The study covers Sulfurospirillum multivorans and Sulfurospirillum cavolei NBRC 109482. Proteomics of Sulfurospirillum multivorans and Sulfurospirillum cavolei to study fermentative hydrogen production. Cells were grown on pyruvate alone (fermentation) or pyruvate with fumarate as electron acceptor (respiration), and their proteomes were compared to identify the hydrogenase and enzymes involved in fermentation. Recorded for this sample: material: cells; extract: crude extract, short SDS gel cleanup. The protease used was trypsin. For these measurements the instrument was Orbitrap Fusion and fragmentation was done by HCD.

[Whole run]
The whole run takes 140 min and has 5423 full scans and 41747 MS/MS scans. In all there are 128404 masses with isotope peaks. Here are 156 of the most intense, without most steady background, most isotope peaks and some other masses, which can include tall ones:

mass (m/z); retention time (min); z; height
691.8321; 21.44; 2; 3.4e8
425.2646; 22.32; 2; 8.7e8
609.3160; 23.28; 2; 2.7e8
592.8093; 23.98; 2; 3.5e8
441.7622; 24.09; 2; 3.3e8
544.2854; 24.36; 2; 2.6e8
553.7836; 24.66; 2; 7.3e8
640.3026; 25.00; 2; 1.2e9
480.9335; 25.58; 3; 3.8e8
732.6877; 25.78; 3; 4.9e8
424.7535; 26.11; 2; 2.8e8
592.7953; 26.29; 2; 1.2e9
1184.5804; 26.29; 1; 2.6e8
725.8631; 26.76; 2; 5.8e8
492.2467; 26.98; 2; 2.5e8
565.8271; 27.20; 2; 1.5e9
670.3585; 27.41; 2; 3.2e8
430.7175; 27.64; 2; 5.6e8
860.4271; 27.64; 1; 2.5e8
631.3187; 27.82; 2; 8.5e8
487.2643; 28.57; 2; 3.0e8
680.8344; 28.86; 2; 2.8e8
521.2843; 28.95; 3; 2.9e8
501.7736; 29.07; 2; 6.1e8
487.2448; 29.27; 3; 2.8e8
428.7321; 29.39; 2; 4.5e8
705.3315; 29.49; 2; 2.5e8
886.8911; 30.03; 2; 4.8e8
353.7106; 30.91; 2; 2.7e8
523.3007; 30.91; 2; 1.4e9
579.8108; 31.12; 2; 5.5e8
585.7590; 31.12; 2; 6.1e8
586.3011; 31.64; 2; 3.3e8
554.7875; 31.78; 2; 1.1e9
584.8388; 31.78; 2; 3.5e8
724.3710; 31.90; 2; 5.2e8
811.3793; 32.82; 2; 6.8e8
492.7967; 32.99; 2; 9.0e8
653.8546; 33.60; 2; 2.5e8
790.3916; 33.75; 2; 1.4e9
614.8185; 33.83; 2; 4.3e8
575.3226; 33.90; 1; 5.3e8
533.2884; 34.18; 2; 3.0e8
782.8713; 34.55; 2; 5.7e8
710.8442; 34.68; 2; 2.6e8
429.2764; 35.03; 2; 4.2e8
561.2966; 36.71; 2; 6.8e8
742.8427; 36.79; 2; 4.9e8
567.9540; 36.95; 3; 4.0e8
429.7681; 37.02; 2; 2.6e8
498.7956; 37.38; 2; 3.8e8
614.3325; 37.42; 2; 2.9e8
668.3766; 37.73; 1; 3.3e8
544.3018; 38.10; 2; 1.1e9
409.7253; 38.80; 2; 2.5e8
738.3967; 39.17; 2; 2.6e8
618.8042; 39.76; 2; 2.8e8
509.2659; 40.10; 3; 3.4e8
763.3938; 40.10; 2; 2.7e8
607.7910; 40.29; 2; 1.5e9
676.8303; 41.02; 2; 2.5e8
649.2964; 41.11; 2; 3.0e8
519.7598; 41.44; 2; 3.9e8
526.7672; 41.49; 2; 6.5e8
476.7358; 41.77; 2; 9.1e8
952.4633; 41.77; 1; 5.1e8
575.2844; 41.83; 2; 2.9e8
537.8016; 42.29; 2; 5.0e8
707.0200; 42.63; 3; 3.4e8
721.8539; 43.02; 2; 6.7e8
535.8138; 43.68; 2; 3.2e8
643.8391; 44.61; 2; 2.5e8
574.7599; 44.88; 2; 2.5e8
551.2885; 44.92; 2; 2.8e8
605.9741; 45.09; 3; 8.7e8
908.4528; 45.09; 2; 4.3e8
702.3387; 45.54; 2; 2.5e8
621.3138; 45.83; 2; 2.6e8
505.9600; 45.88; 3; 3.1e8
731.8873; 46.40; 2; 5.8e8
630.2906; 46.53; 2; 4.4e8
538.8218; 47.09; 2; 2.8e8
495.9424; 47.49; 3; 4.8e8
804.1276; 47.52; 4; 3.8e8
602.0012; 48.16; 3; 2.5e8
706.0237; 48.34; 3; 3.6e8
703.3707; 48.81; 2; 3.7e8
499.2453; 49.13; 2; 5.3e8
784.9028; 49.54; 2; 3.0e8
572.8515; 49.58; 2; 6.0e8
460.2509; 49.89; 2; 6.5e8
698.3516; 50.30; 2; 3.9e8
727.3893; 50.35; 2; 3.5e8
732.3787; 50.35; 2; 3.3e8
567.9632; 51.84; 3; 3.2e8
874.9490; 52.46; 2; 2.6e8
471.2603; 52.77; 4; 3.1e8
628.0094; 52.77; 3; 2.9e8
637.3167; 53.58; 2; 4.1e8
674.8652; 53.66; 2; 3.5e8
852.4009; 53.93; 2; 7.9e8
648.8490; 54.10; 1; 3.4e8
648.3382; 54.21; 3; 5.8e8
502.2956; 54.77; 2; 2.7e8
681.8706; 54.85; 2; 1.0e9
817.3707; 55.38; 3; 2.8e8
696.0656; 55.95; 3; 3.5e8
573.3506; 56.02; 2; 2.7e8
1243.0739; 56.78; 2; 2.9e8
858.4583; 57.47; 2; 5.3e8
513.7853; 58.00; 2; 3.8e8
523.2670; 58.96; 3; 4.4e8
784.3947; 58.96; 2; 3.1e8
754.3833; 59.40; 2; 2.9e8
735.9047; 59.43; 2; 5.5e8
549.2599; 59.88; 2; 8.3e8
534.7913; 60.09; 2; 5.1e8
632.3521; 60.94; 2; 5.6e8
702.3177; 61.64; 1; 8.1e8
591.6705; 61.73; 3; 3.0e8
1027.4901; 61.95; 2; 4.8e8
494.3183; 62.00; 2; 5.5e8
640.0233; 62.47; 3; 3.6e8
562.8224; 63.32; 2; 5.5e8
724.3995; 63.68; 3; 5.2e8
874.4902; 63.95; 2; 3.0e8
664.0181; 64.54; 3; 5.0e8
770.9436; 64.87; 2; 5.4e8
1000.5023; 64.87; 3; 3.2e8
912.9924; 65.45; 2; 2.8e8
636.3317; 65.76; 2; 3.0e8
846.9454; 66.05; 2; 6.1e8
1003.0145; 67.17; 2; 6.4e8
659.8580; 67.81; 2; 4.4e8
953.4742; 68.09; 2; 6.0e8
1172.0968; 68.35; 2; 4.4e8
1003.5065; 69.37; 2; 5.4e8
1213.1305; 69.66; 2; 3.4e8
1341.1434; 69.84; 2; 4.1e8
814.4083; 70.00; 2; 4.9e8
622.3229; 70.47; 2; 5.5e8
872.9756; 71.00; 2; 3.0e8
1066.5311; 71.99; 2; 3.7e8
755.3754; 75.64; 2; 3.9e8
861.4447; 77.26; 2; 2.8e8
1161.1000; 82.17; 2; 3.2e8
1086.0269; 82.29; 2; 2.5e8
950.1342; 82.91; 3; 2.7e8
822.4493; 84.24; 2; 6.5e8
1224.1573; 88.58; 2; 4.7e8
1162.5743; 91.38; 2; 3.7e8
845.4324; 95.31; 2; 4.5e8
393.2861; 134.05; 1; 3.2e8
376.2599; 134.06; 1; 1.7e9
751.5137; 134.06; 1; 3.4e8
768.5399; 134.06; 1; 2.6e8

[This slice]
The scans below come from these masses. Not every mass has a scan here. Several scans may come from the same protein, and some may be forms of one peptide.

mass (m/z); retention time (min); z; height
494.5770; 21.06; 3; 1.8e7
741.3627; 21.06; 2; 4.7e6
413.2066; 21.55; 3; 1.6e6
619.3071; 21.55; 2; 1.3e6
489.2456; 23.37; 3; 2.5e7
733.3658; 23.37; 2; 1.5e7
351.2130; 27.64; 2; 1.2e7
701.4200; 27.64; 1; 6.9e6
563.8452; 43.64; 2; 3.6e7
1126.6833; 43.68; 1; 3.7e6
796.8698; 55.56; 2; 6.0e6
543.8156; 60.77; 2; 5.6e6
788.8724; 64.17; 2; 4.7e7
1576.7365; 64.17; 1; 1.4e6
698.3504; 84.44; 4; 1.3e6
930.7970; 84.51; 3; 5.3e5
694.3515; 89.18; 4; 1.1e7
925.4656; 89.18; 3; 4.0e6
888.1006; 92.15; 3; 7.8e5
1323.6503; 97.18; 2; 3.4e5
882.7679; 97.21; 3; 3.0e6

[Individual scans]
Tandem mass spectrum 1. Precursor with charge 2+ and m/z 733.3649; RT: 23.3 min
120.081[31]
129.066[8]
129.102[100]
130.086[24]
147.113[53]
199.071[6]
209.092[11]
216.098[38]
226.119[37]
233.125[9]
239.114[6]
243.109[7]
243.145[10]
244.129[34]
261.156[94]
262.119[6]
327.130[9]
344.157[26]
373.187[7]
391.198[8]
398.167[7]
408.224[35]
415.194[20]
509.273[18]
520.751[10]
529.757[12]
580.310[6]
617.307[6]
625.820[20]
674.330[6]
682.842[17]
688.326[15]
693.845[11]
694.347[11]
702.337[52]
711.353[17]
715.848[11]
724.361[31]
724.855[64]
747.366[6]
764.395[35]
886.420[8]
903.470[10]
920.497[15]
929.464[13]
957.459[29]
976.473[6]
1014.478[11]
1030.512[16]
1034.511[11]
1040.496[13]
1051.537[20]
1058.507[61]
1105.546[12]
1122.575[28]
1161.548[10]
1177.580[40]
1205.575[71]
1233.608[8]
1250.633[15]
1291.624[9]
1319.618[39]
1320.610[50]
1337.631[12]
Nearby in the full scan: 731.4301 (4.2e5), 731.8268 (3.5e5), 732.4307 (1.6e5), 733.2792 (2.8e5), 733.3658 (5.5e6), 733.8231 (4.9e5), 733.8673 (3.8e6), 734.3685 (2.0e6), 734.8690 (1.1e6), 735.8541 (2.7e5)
Potential peptides:
#1 TNQAMRPSATFNK: 0.99
Source protein: Isocitrate dehydrogenase [NADP] (icd, A0AA86ANI6)
Peak annotations: {"imm. F": 120.081, "y1-H2O": 129.102, "y1-NH3": 130.086, "y1": 147.113, "b2-NH3": 199.071, "b2": 216.098, "internal NQ": 243.109, "y2-H2O": 243.145, "y2-NH3": 244.129, "y2": 261.156, "internal FN": 262.119, "b3-NH3": 327.130, "b3": 344.157, "y3-NH3": 391.198, "b4-NH3": 398.167, "y3": 408.224, "b4": 415.194, "y4": 509.273, "b10-H2O++": 520.751, "b10++": 529.757, "y5": 580.310, "y11-NH3++": 617.307, "y11++": 625.820, "y12-NH3++": 674.330, "y12++": 682.842, "b6": 702.337, "precursor-H2O++": 724.361, "precursor-NH3++": 724.855, "y7-NH3": 747.366, "y7": 764.395, "b8": 886.420, "y8-NH3": 903.470, "y8": 920.497, "a9": 929.464, "b9": 957.459, "a10": 1030.512, "y9-NH3": 1034.511, "b10-H2O": 1040.496, "y9": 1051.537, "b10": 1058.507, "y10-NH3": 1105.546, "y10": 1122.575, "a11": 1177.580, "b11": 1205.575, "y11-NH3": 1233.608, "y11": 1250.633, "a12": 1291.624, "b12": 1319.618}

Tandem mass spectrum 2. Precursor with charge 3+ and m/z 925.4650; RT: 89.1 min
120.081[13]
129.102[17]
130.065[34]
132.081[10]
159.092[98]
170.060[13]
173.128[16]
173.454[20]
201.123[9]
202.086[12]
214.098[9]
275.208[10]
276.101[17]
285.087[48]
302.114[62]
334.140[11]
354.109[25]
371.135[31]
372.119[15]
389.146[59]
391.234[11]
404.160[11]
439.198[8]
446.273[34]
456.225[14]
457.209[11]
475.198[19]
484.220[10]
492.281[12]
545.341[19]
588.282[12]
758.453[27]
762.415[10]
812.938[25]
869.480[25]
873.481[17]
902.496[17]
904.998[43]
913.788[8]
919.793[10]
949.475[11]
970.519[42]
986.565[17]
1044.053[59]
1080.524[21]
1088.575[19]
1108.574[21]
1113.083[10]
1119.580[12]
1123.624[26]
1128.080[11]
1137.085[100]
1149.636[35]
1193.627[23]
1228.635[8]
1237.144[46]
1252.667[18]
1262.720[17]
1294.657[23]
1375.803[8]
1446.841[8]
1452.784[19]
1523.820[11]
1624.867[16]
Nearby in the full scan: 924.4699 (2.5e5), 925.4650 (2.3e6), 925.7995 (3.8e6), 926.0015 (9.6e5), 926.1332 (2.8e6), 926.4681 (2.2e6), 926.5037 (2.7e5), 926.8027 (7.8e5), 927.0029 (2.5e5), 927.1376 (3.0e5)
Potential peptides:
#1 WDSLGEFMALTASLEHLDNVVGNKK: 0.99
Source protein: Isocitrate dehydrogenase [NADP] (icd, A0AA86ANI6)
Peak annotations: {"imm. F": 120.081, "y1-H2O": 129.102, "imm. W": 159.092, "internal SL-CO": 173.128, "internal SL": 201.123, "y2": 275.208, "b2": 302.114, "internal GEF": 334.140, "b3-H2O": 371.135, "b3": 389.146, "y4": 446.273, "b4-H2O": 484.220, "y5": 545.341, "y7": 758.453, "y14++": 762.415, "y15++": 812.938, "y16++": 869.480, "y8": 873.481, "y17++": 904.998, "precursor-NH3+++": 919.793, "y18++": 970.519, "y9": 986.565, "y19++": 1044.053, "y20++": 1108.574, "y10": 1123.624, "y21-H2O++": 1128.080, "y21++": 1137.085, "y22++": 1193.627, "y23-NH3++": 1228.635, "y23++": 1237.144, "y11": 1252.667, "y24++": 1294.657, "y13": 1452.784, "y14": 1523.820, "y15": 1624.867}
Likely also present: M(ox)QQALLGAMTALITPFK (2+), giving b2 276.101, y3 391.234, b3 404.160, b4 475.198, y4 492.281, b5 588.282, y11 1149.636, y12 1262.720, y13 1375.803, y14 1446.841

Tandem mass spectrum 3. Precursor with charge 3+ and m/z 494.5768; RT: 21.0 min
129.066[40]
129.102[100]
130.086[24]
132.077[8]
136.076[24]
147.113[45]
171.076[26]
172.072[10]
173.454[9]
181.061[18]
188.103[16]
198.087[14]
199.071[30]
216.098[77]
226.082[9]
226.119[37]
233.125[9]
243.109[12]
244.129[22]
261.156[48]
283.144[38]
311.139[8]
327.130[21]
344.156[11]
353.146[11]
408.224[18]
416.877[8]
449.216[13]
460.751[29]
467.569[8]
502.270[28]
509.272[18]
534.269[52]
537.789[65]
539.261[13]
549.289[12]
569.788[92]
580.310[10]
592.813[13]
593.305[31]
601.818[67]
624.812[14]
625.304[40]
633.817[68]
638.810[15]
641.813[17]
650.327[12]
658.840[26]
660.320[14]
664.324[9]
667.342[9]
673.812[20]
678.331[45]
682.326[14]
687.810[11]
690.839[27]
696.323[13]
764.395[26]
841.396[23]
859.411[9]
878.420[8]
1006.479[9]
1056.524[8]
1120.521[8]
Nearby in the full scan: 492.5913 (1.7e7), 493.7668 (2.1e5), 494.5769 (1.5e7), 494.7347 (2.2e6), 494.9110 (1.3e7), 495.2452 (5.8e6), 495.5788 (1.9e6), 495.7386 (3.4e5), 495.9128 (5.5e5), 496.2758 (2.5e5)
Relative to scan 1, this peptide measures about 15.99 Da heavier. Recurring here: that scan's b2, b3, y1, y2, y3, y4, y5 and y7. Moved by the same mass, divided by the ion's charge: that scan's y11++ to 633.817, y12++ to 690.839.
Potential peptides:
#1 TNQAM(ox)RPSATFNK: 0.99
Source protein: Isocitrate dehydrogenase [NADP] (icd, A0AA86ANI6)
Peak annotations: {"y1-H2O": 129.102, "y1-NH3": 130.086, "y1": 147.113, "a2": 188.103, "b2-H2O": 198.087, "b2-NH3": 199.071, "b2": 216.098, "internal NQ": 243.109, "y2-NH3": 244.129, "y2": 261.156, "b3-NH3": 327.130, "b3": 344.156, "y3": 408.224, "y8++": 460.751, "y9-CH4SO++": 502.270, "y4": 509.272, "y9++": 534.269, "y10-CH4SO++": 537.789, "y10++": 569.788, "y5": 580.310, "y11-CH4SO++": 601.818, "y11-H2O++": 624.812, "y11-NH3++": 625.304, "y11++": 633.817, "y12-CH4SO++": 658.840, "y6": 667.342, "y12-NH3++": 682.326, "y12++": 690.839, "y7": 764.395}

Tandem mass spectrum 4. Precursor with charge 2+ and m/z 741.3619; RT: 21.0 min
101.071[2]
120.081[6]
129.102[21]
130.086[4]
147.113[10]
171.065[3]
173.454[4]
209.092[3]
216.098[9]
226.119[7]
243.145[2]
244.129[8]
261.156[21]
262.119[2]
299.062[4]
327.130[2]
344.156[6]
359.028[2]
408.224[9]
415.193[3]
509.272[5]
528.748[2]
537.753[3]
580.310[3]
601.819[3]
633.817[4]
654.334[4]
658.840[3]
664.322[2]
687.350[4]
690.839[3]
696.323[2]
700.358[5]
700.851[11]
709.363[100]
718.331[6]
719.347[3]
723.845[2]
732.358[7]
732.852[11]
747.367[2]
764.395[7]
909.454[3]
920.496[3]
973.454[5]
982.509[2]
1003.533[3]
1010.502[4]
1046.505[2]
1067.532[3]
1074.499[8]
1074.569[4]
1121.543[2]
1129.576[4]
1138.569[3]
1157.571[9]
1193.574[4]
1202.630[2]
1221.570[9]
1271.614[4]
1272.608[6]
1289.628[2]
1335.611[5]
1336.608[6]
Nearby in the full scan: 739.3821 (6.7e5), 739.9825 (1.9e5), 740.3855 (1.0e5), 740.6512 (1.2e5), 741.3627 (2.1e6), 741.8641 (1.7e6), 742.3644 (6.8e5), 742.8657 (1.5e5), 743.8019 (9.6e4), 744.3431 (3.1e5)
The same neutral mass as scan 3, at another charge and at about the same time. Shared peaks include scan 3's y1, y2, y3, y4, y5, y7, y11++ and y12++.
Potential peptides:
#1 TNQAM(ox)RPSATFNK: 0.99
Source protein: Isocitrate dehydrogenase [NADP] (icd, A0AA86ANI6)
Peak annotations: {"imm. Q": 101.071, "imm. F": 120.081, "y1-H2O": 129.102, "y1-NH3": 130.086, "y1": 147.113, "b2": 216.098, "y2-H2O": 243.145, "y2-NH3": 244.129, "y2": 261.156, "internal FN": 262.119, "b3-NH3": 327.130, "b3": 344.156, "y3": 408.224, "b4": 415.193, "y4": 509.272, "b10-H2O++": 528.748, "b10++": 537.753, "y5": 580.310, "y11-CH4SO++": 601.819, "y11++": 633.817, "b6-CH4SO": 654.334, "y12-CH4SO++": 658.840, "y12++": 690.839, "precursor-CH4SO++": 709.363, "b6": 718.331, "precursor-H2O++": 732.358, "precursor-NH3++": 732.852, "y7-NH3": 747.367, "y7": 764.395, "b9-CH4SO": 909.454, "y8": 920.496, "b9": 973.454, "y9-CH4SO": 1003.533, "b10-CH4SO": 1010.502, "a10": 1046.505, "y9": 1067.532, "b10": 1074.499, "y10-CH4SO": 1074.569, "y10-NH3": 1121.543, "y10": 1138.569, "b11-CH4SO": 1157.571, "a11": 1193.574, "y11-CH4SO": 1202.630, "b11": 1221.570, "b12-CH4SO": 1271.614, "b12-CH4SO 13C": 1272.608, "b12": 1335.611, "b12 13C": 1336.608}

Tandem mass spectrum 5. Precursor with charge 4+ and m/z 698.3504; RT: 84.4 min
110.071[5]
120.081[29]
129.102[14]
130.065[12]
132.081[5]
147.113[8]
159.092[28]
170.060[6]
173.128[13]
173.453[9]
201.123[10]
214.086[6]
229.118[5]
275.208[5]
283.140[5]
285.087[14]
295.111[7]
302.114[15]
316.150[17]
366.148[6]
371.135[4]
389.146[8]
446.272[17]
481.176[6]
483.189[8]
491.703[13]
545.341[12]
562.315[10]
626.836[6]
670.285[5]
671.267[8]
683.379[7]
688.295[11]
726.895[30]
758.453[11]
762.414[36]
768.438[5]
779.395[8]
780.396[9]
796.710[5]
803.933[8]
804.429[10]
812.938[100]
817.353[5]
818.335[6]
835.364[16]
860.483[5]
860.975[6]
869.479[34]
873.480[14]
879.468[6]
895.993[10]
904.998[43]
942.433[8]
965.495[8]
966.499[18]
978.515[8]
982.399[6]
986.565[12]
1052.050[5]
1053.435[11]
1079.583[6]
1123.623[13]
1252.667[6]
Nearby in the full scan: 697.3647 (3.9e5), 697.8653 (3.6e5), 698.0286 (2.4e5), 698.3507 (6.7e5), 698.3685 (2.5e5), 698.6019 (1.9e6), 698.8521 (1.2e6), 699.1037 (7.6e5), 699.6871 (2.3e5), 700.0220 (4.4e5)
Against scan 2, the neutral mass is about 16.00 Da heavier. Recurring here: that scan's y8, y9, y10, y11, y14++, y15++, y16++ and y17++. Shifted by that mass, divided by the ion's charge: scan 2's y18++ to 978.515, y19++ to 1052.050.
Potential peptides:
#1 WDSLGEFM(ox)ALTASLEHLDNVVGNKK: 0.99
Source protein: Isocitrate dehydrogenase [NADP] (icd, A0AA86ANI6)
Peak annotations: {"imm. H": 110.071, "imm. F": 120.081, "y1-H2O": 129.102, "y1": 147.113, "imm. W": 159.092, "internal SL-CO": 173.128, "internal SL": 201.123, "internal LD": 229.118, "y2": 275.208, "internal FM(ox)": 295.111, "b2": 302.114, "internal DSL": 316.150, "internal FM(ox)A": 366.148, "b3-H2O": 371.135, "b3": 389.146, "y4": 446.272, "internal GEFM(ox)": 481.176, "y5": 545.341, "y10++": 562.315, "y11++": 626.836, "b6-H2O": 670.285, "y12++": 683.379, "b6": 688.295, "y13++": 726.895, "y7": 758.453, "y14++": 762.414, "y15-H2O++": 803.933, "y15-NH3++": 804.429, "y15++": 812.938, "b7-H2O": 817.353, "b7": 835.364, "y16-H2O++": 860.483, "y16++": 869.479, "y8": 873.480, "y17-H2O++": 895.993, "y17++": 904.998, "y18++": 978.515, "b8": 982.399, "y9": 986.565, "y19++": 1052.050, "b9": 1053.435, "y10": 1123.623, "y11": 1252.667}

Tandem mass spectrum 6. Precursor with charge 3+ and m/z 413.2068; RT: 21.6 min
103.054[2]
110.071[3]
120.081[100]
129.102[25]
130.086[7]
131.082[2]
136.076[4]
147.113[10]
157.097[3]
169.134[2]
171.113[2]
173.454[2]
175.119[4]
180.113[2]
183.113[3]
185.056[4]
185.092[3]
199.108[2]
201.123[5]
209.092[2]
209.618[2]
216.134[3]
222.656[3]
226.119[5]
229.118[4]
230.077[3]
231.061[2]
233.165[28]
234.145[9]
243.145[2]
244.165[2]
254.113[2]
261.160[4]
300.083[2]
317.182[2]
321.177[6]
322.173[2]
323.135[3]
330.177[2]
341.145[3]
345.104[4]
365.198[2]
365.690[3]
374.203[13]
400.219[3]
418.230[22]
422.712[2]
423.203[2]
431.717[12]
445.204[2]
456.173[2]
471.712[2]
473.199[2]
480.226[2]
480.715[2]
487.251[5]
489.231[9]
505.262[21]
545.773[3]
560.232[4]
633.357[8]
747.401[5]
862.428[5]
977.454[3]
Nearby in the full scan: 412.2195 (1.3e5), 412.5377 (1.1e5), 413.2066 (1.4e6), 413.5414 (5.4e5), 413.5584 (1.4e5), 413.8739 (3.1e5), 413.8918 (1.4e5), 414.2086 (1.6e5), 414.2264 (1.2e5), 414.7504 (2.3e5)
Potential peptides:
#1 FLDN(deam)NKSPSSK: 0.98
Source protein: Isocitrate dehydrogenase [NADP] (icd, A0AA86ANI6)
Peak annotations: {"imm. F": 120.081, "y1-H2O": 129.102, "y1-NH3": 130.086, "y1": 147.113, "internal SP-CO": 157.097, "internal SP": 185.092, "internal LD-CO": 201.123, "y4++": 209.618, "y2-H2O": 216.134, "internal LD": 229.118, "internal N(deam)N": 230.077, "internal DN(deam)": 231.061, "a2": 233.165, "y2": 234.145, "internal NK": 243.145, "b2": 261.160, "y6++": 317.182, "y3": 321.177, "internal NKS": 330.177, "internal DN(deam)N": 345.104, "y7-H2O++": 365.198, "y7-NH3++": 365.690, "y7++": 374.203, "y4-H2O": 400.219, "y4": 418.230, "y8-H2O++": 422.712, "y8-NH3++": 423.203, "y8++": 431.717, "internal N(deam)NKS": 445.204, "b4-H2O": 473.199, "y9-H2O++": 480.226, "y9-NH3++": 480.715, "y5-H2O": 487.251, "y9++": 489.231, "y5": 505.262, "y10++": 545.773, "y6": 633.357, "y7": 747.401, "y8": 862.428, "y9": 977.454}

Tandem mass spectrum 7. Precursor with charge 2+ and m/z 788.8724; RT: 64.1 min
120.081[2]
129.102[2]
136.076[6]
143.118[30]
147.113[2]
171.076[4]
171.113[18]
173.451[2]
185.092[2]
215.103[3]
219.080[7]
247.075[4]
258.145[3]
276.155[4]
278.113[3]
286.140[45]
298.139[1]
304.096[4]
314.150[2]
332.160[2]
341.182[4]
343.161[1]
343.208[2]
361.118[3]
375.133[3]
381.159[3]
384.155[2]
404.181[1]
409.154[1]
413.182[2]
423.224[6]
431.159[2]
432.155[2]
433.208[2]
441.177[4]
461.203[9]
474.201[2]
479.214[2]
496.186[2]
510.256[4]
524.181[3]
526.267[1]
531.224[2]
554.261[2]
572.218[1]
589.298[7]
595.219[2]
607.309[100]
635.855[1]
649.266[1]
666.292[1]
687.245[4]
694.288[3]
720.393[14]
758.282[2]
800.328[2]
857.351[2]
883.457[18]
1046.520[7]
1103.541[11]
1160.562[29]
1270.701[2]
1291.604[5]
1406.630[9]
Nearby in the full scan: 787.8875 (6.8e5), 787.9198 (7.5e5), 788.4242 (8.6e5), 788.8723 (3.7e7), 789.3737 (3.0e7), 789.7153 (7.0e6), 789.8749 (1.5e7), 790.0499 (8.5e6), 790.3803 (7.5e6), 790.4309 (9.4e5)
Potential peptides:
#1 AVDMGGYYIPSFEK: 0.99
Source protein: Isocitrate dehydrogenase [NADP] (icd, A0AA86ANI6)
Peak annotations: {"imm. F": 120.081, "y1-H2O": 129.102, "imm. Y": 136.076, "a2": 143.118, "y1": 147.113, "b2": 171.113, "internal PS": 185.092, "internal VD": 215.103, "internal DM-CO": 219.080, "internal DM": 247.075, "a3": 258.145, "y2": 276.155, "internal GGY": 278.113, "b3": 286.140, "internal DMG": 304.096, "internal PSF-H2O": 314.150, "internal PSF": 332.160, "internal DMGG": 361.118, "internal GYY": 384.155, "internal MGGY": 409.154, "y3": 423.224, "internal GGYY": 441.177, "internal PSFE": 461.203, "b5": 474.201, "y4": 510.256, "b6": 531.224, "y5-H2O": 589.298, "y5": 607.309, "a7": 666.292, "b7": 694.288, "y6": 720.393, "b8": 857.351, "y7": 883.457, "y8": 1046.520, "y9": 1103.541, "y10": 1160.562, "y11": 1291.604, "y12": 1406.630}

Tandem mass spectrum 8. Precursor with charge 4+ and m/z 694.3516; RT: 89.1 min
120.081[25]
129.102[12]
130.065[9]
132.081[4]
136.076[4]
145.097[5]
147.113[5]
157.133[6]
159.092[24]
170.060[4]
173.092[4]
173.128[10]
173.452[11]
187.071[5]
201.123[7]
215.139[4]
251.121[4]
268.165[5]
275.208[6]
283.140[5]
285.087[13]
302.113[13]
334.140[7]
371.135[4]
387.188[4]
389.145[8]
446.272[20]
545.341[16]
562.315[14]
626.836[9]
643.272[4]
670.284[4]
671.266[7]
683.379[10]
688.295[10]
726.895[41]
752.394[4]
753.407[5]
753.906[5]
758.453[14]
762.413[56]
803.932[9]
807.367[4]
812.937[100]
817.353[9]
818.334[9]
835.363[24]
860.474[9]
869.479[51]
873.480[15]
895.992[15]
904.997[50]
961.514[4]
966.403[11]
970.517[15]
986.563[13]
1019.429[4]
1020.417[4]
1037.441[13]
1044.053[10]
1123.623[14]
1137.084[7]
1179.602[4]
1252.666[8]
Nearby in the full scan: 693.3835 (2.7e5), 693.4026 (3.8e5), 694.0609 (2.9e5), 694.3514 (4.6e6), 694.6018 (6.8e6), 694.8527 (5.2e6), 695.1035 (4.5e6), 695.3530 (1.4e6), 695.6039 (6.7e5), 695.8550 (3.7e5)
Same neutral mass as scan 2, at another charge and at about the same time. Recurring here: that scan's y11, y14++, y15++, y16++, y17++, y18++, y19++ and y21++.
Potential peptides:
#1 WDSLGEFMALTASLEHLDNVVGNKK: 0.99
Source protein: Isocitrate dehydrogenase [NADP] (icd, A0AA86ANI6)
Peak annotations: {"imm. F": 120.081, "y1-H2O": 129.102, "internal TA-CO": 145.097, "y1": 147.113, "imm. W": 159.092, "internal TA": 173.092, "internal SL-CO": 173.128, "internal GE": 187.071, "internal SL": 201.123, "internal LT": 215.139, "y2": 275.208, "b2": 302.113, "internal GEF": 334.140, "b3-H2O": 371.135, "internal SLGE": 387.188, "b3": 389.145, "y4": 446.272, "y5": 545.341, "y10++": 562.315, "y11++": 626.836, "b6-H2O": 670.284, "y12++": 683.379, "b6": 688.295, "y13++": 726.895, "y14-H2O++": 753.407, "y14-NH3++": 753.906, "y7": 758.453, "y14++": 762.413, "y15-H2O++": 803.932, "a7": 807.367, "y15++": 812.937, "b7-H2O": 817.353, "b7": 835.363, "y16-H2O++": 860.474, "y16++": 869.479, "y8": 873.480, "y17-H2O++": 895.992, "y17++": 904.997, "y18-H2O++": 961.514, "b8": 966.403, "y18++": 970.517, "y9": 986.563, "b9-H2O": 1019.429, "b9": 1037.441, "y19++": 1044.053, "y10": 1123.623, "y21++": 1137.084, "y11": 1252.666}

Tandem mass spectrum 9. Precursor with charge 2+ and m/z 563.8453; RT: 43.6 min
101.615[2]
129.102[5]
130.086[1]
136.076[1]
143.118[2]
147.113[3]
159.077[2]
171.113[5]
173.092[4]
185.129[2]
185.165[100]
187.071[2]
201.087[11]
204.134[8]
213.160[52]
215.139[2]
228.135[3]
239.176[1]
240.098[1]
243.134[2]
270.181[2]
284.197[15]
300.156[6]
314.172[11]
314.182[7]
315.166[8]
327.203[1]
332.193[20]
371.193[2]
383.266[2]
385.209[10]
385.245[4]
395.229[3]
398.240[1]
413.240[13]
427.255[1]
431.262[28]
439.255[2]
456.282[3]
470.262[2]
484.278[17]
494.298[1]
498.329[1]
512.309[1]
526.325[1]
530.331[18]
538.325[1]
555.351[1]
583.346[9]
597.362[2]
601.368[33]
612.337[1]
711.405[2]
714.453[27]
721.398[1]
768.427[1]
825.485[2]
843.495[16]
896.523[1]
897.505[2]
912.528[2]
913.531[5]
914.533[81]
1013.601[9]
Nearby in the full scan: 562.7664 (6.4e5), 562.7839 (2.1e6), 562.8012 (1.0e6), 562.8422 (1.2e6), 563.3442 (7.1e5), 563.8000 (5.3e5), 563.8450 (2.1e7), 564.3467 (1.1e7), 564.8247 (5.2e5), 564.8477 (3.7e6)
Potential peptides:
#1 IVAELAVVQGK: 0.99
Source protein: Isocitrate dehydrogenase [NADP] (icd, A0AA86ANI6)
Peak annotations: {"y1-H2O": 129.102, "y1-NH3": 130.086, "internal VA-CO": 143.118, "y1": 147.113, "internal VA": 171.113, "internal AE-CO": 173.092, "internal LA": 185.129, "a2": 185.165, "internal AE": 201.087, "y2": 204.134, "b2": 213.160, "internal EL-CO": 215.139, "internal VQ": 228.135, "internal EL": 243.134, "internal AVV": 270.181, "b3": 284.197, "internal VAE": 300.156, "internal AEL": 314.172, "y3-H2O": 314.182, "y3-NH3": 315.166, "internal VVQ": 327.203, "y3": 332.193, "internal LAVV": 383.266, "internal AELA": 385.209, "a4": 385.245, "b4-H2O": 395.229, "internal AVVQ": 398.240, "b4": 413.240, "y4": 431.262, "a5": 498.329, "b5": 526.325, "y5": 530.331, "b6": 597.362, "y6": 601.368, "y7": 714.453, "y8-H2O": 825.485, "y8": 843.495, "y9-H2O": 896.523, "y9-NH3": 897.505, "y9": 914.533, "y10": 1013.601}

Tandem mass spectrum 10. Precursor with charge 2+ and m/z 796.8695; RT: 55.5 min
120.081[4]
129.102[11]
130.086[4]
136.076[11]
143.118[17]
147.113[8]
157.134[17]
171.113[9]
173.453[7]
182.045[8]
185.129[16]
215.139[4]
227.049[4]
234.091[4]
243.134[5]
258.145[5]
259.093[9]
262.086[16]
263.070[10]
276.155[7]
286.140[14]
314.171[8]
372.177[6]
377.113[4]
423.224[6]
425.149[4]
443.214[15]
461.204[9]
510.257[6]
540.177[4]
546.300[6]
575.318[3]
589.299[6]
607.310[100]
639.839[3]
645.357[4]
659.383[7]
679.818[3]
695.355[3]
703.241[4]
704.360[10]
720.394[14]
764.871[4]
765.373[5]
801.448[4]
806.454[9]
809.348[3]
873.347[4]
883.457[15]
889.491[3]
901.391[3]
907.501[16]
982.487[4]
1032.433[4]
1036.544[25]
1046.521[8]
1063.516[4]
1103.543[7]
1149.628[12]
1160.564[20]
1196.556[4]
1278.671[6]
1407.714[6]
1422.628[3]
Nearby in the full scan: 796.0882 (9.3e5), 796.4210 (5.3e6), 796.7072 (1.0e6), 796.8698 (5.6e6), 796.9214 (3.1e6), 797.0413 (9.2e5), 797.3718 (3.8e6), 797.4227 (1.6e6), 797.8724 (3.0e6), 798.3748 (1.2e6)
Against scan 7, the neutral mass is about 15.99 Da heavier. Recurring here: that scan's y3, y4, y5, y6, y7, y8, y9 and y10. Moved by the same mass: that scan's b8 to 873.347, y12 to 1422.628.
Potential peptides:
#1 AVDM(ox)GGYYIPSFEK: 0.99
Source protein: Isocitrate dehydrogenase [NADP] (icd, A0AA86ANI6)
Peak annotations: {"imm. F": 120.081, "y1-H2O": 129.102, "y1-NH3": 130.086, "imm. Y": 136.076, "a2": 143.118, "y1": 147.113, "b2": 171.113, "a3": 258.145, "internal M(ox)GG": 262.086, "internal DM(ox)": 263.070, "y2": 276.155, "b3": 286.140, "internal DM(ox)GG": 377.113, "y3": 423.224, "internal M(ox)GGY": 425.149, "internal PSFE": 461.204, "y4": 510.257, "y5-H2O": 589.299, "y5": 607.310, "y6": 720.394, "precursor-CH4SO++": 764.871, "precursor-CH4SO++ 13C": 765.373, "b8-CH4SO": 809.348, "b8": 873.347, "y7": 883.457, "y8": 1046.521, "y9": 1103.543, "y10": 1160.564, "y12": 1422.628}

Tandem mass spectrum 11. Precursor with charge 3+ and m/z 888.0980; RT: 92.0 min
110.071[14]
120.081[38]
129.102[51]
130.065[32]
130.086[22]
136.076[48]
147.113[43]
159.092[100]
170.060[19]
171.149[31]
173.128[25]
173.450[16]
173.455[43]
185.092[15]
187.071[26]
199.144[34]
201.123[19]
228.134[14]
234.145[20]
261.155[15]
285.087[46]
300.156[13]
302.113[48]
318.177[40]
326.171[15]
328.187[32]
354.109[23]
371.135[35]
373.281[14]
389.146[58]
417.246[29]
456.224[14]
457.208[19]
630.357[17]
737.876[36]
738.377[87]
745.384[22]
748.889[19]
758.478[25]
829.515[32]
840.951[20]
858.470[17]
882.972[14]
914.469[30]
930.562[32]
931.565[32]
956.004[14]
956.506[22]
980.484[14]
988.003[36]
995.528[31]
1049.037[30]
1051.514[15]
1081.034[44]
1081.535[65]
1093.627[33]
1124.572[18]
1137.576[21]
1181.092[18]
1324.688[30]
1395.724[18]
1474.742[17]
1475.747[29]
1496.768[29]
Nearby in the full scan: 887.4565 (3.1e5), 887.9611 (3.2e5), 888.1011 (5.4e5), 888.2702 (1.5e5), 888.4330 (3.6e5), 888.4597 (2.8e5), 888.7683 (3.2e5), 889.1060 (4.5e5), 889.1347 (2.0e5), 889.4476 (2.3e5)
Compared with scan 5, the neutral mass is about 128.10 Da lighter. The peaks in common include that scan's b2, b3 and y1. Shifted by that mass: scan 5's y4 to 318.177 (y3 here), y5 to 417.246 (y4 here), y7 to 630.357 (y6 here), y8 to 745.384 (y7 here), y9 to 858.470 (y8 here).
Potential peptides:
#1 WDSLGEFM(ox)ALTASLEHLDNVVGNK: 0.99
Source protein: Isocitrate dehydrogenase [NADP] (icd, A0AA86ANI6)
Peak annotations: {"imm. H": 110.071, "imm. F": 120.081, "y1-H2O": 129.102, "y1-NH3": 130.086, "y1": 147.113, "imm. W": 159.092, "internal SL-CO": 173.128, "internal GE": 187.071, "internal SL": 201.123, "y2": 261.155, "internal LGE": 300.156, "b2": 302.113, "y3": 318.177, "b3-H2O": 371.135, "b3": 389.146, "y4": 417.246, "y6": 630.357, "y7": 745.384, "y14++": 748.889, "y16++": 840.951, "y8": 858.470, "y17++": 914.469, "y18-CH4SO++": 956.004, "y18-CH4SO++ 13C": 956.506, "y18++": 988.003, "y9": 995.528, "y20-CH4SO++": 1049.037, "y20++": 1081.034, "y20++ 13C": 1081.535, "y10": 1124.572, "y21++": 1137.576, "y22++": 1181.092, "y12": 1324.688, "y13": 1395.724, "y14": 1496.768}
Likely also present: VVEMQSEGGAAGTVHGSLQAGALTTTYTASQGLLLK (4+), giving b2 199.144, b3 328.187, y3 373.281, y7 758.478, y8 829.515, y9 930.562, y10 1093.627

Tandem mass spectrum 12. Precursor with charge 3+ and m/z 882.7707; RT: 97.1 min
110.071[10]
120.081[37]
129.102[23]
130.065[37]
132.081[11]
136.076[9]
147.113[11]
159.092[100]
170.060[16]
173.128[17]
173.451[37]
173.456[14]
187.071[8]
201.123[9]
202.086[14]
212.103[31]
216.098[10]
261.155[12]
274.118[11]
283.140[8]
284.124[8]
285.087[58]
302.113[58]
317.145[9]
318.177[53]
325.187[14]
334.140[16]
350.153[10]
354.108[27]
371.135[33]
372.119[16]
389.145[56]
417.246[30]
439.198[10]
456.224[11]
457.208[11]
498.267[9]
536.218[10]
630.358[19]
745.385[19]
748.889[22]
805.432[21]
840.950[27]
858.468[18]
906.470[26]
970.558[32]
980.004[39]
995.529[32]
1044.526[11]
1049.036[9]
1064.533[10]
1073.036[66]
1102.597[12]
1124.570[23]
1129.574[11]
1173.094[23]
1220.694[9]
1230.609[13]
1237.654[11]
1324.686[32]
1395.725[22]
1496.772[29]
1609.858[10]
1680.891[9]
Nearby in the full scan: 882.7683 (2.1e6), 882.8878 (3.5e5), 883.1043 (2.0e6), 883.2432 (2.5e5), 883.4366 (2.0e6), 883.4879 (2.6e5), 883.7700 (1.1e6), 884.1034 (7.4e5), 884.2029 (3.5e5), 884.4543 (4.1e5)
Against scan 11, this peptide measures about 15.98 Da lighter. The peaks in common include scan 11's y8, y9, y10, y12, y13, y14, y14++ and y16++. Moved by the same mass, divided by the ion's charge: that scan's y17++ to 906.470, y18++ to 980.004, y20++ to 1073.036, y21++ to 1129.574, y22++ to 1173.094.
Potential peptides:
#1 WDSLGEFMALTASLEHLDNVVGNK: 0.99
Source protein: Isocitrate dehydrogenase [NADP] (icd, A0AA86ANI6)
Peak annotations: {"imm. H": 110.071, "imm. F": 120.081, "y1-H2O": 129.102, "y1": 147.113, "imm. W": 159.092, "internal SL-CO": 173.128, "internal GE": 187.071, "internal SL": 201.123, "y2": 261.155, "a2": 274.118, "b2": 302.113, "y3": 318.177, "internal GEF": 334.140, "internal FMA": 350.153, "b3-H2O": 371.135, "b3": 389.145, "y4": 417.246, "y9++": 498.267, "y6": 630.358, "y7": 745.385, "y14++": 748.889, "y15++": 805.432, "y16++": 840.950, "y8": 858.468, "y17++": 906.470, "y18++": 980.004, "y9": 995.529, "y19++": 1044.526, "y20++": 1073.036, "y10": 1124.570, "y21++": 1129.574, "y22++": 1173.094, "y23++": 1230.609, "y11": 1237.654, "y12": 1324.686, "y13": 1395.725, "y14": 1496.772, "y15": 1609.858, "y16": 1680.891}

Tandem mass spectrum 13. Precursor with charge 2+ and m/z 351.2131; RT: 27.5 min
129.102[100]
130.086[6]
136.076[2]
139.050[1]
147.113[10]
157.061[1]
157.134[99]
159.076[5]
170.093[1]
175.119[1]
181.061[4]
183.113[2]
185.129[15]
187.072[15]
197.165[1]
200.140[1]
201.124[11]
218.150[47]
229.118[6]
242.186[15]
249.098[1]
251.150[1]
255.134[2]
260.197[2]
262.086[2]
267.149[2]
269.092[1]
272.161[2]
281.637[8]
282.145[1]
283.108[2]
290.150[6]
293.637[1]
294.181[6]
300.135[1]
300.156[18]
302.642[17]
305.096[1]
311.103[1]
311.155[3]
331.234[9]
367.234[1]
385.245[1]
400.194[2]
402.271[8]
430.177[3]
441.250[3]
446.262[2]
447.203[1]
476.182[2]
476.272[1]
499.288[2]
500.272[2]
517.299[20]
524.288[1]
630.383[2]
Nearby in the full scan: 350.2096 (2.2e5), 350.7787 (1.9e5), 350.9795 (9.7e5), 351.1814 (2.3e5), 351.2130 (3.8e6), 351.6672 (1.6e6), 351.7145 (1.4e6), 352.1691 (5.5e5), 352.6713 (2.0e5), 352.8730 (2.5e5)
Potential peptides:
#1 ALDALKA: 0.99
Source protein: Isocitrate dehydrogenase [NADP] (icd, A0AA86ANI6)
Peak annotations: {"a2": 157.134, "internal DA-CO": 159.076, "b2": 185.129, "internal DA": 187.072, "y2-H2O": 200.140, "y2-NH3": 201.124, "y2": 218.150, "internal LD": 229.118, "internal LK": 242.186, "a3": 272.161, "b3-H2O": 282.145, "b3": 300.156, "y3": 331.234, "y4-NH3": 385.245, "y4": 402.271, "y5-H2O": 499.288, "y5-NH3": 500.272, "y5": 517.299, "y6": 630.383}

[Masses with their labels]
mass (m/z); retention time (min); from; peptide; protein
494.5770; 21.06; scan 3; TNQAM(ox)RPSATFNK; icd
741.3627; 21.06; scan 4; TNQAM(ox)RPSATFNK; icd
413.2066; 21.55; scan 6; FLDN(deam)NKSPSSK; icd
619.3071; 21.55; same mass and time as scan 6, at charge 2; FLDN(deam)NKSPSSK; icd
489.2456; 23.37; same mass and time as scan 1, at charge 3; TNQAMRPSATFNK; icd
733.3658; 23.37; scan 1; TNQAMRPSATFNK; icd
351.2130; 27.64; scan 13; ALDALKA; icd
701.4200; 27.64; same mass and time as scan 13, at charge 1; ALDALKA; icd
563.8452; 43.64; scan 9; IVAELAVVQGK; icd
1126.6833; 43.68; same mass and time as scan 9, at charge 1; IVAELAVVQGK; icd
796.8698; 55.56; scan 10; AVDM(ox)GGYYIPSFEK; icd
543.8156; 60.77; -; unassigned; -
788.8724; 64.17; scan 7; AVDMGGYYIPSFEK; icd
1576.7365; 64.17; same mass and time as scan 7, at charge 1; AVDMGGYYIPSFEK; icd
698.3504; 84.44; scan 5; WDSLGEFM(ox)ALTASLEHLDNVVGNKK; icd
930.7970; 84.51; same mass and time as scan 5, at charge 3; WDSLGEFM(ox)ALTASLEHLDNVVGNKK; icd
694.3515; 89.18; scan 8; WDSLGEFMALTASLEHLDNVVGNKK; icd
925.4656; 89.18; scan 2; WDSLGEFMALTASLEHLDNVVGNKK; icd
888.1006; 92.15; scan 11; WDSLGEFM(ox)ALTASLEHLDNVVGNK; icd
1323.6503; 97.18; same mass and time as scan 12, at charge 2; WDSLGEFMALTASLEHLDNVVGNK; icd
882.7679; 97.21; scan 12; WDSLGEFMALTASLEHLDNVVGNK; icd

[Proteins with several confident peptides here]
- Scans 1, 2, 3, 4, 5, 6, 7, 8, 9, 10, 11, 12 and 13: 7 peptides of Isocitrate dehydrogenase [NADP] (icd, A0AA86ANI6). These scans cover residues 604-628, 643-653 and 701-745 of its 745 residues.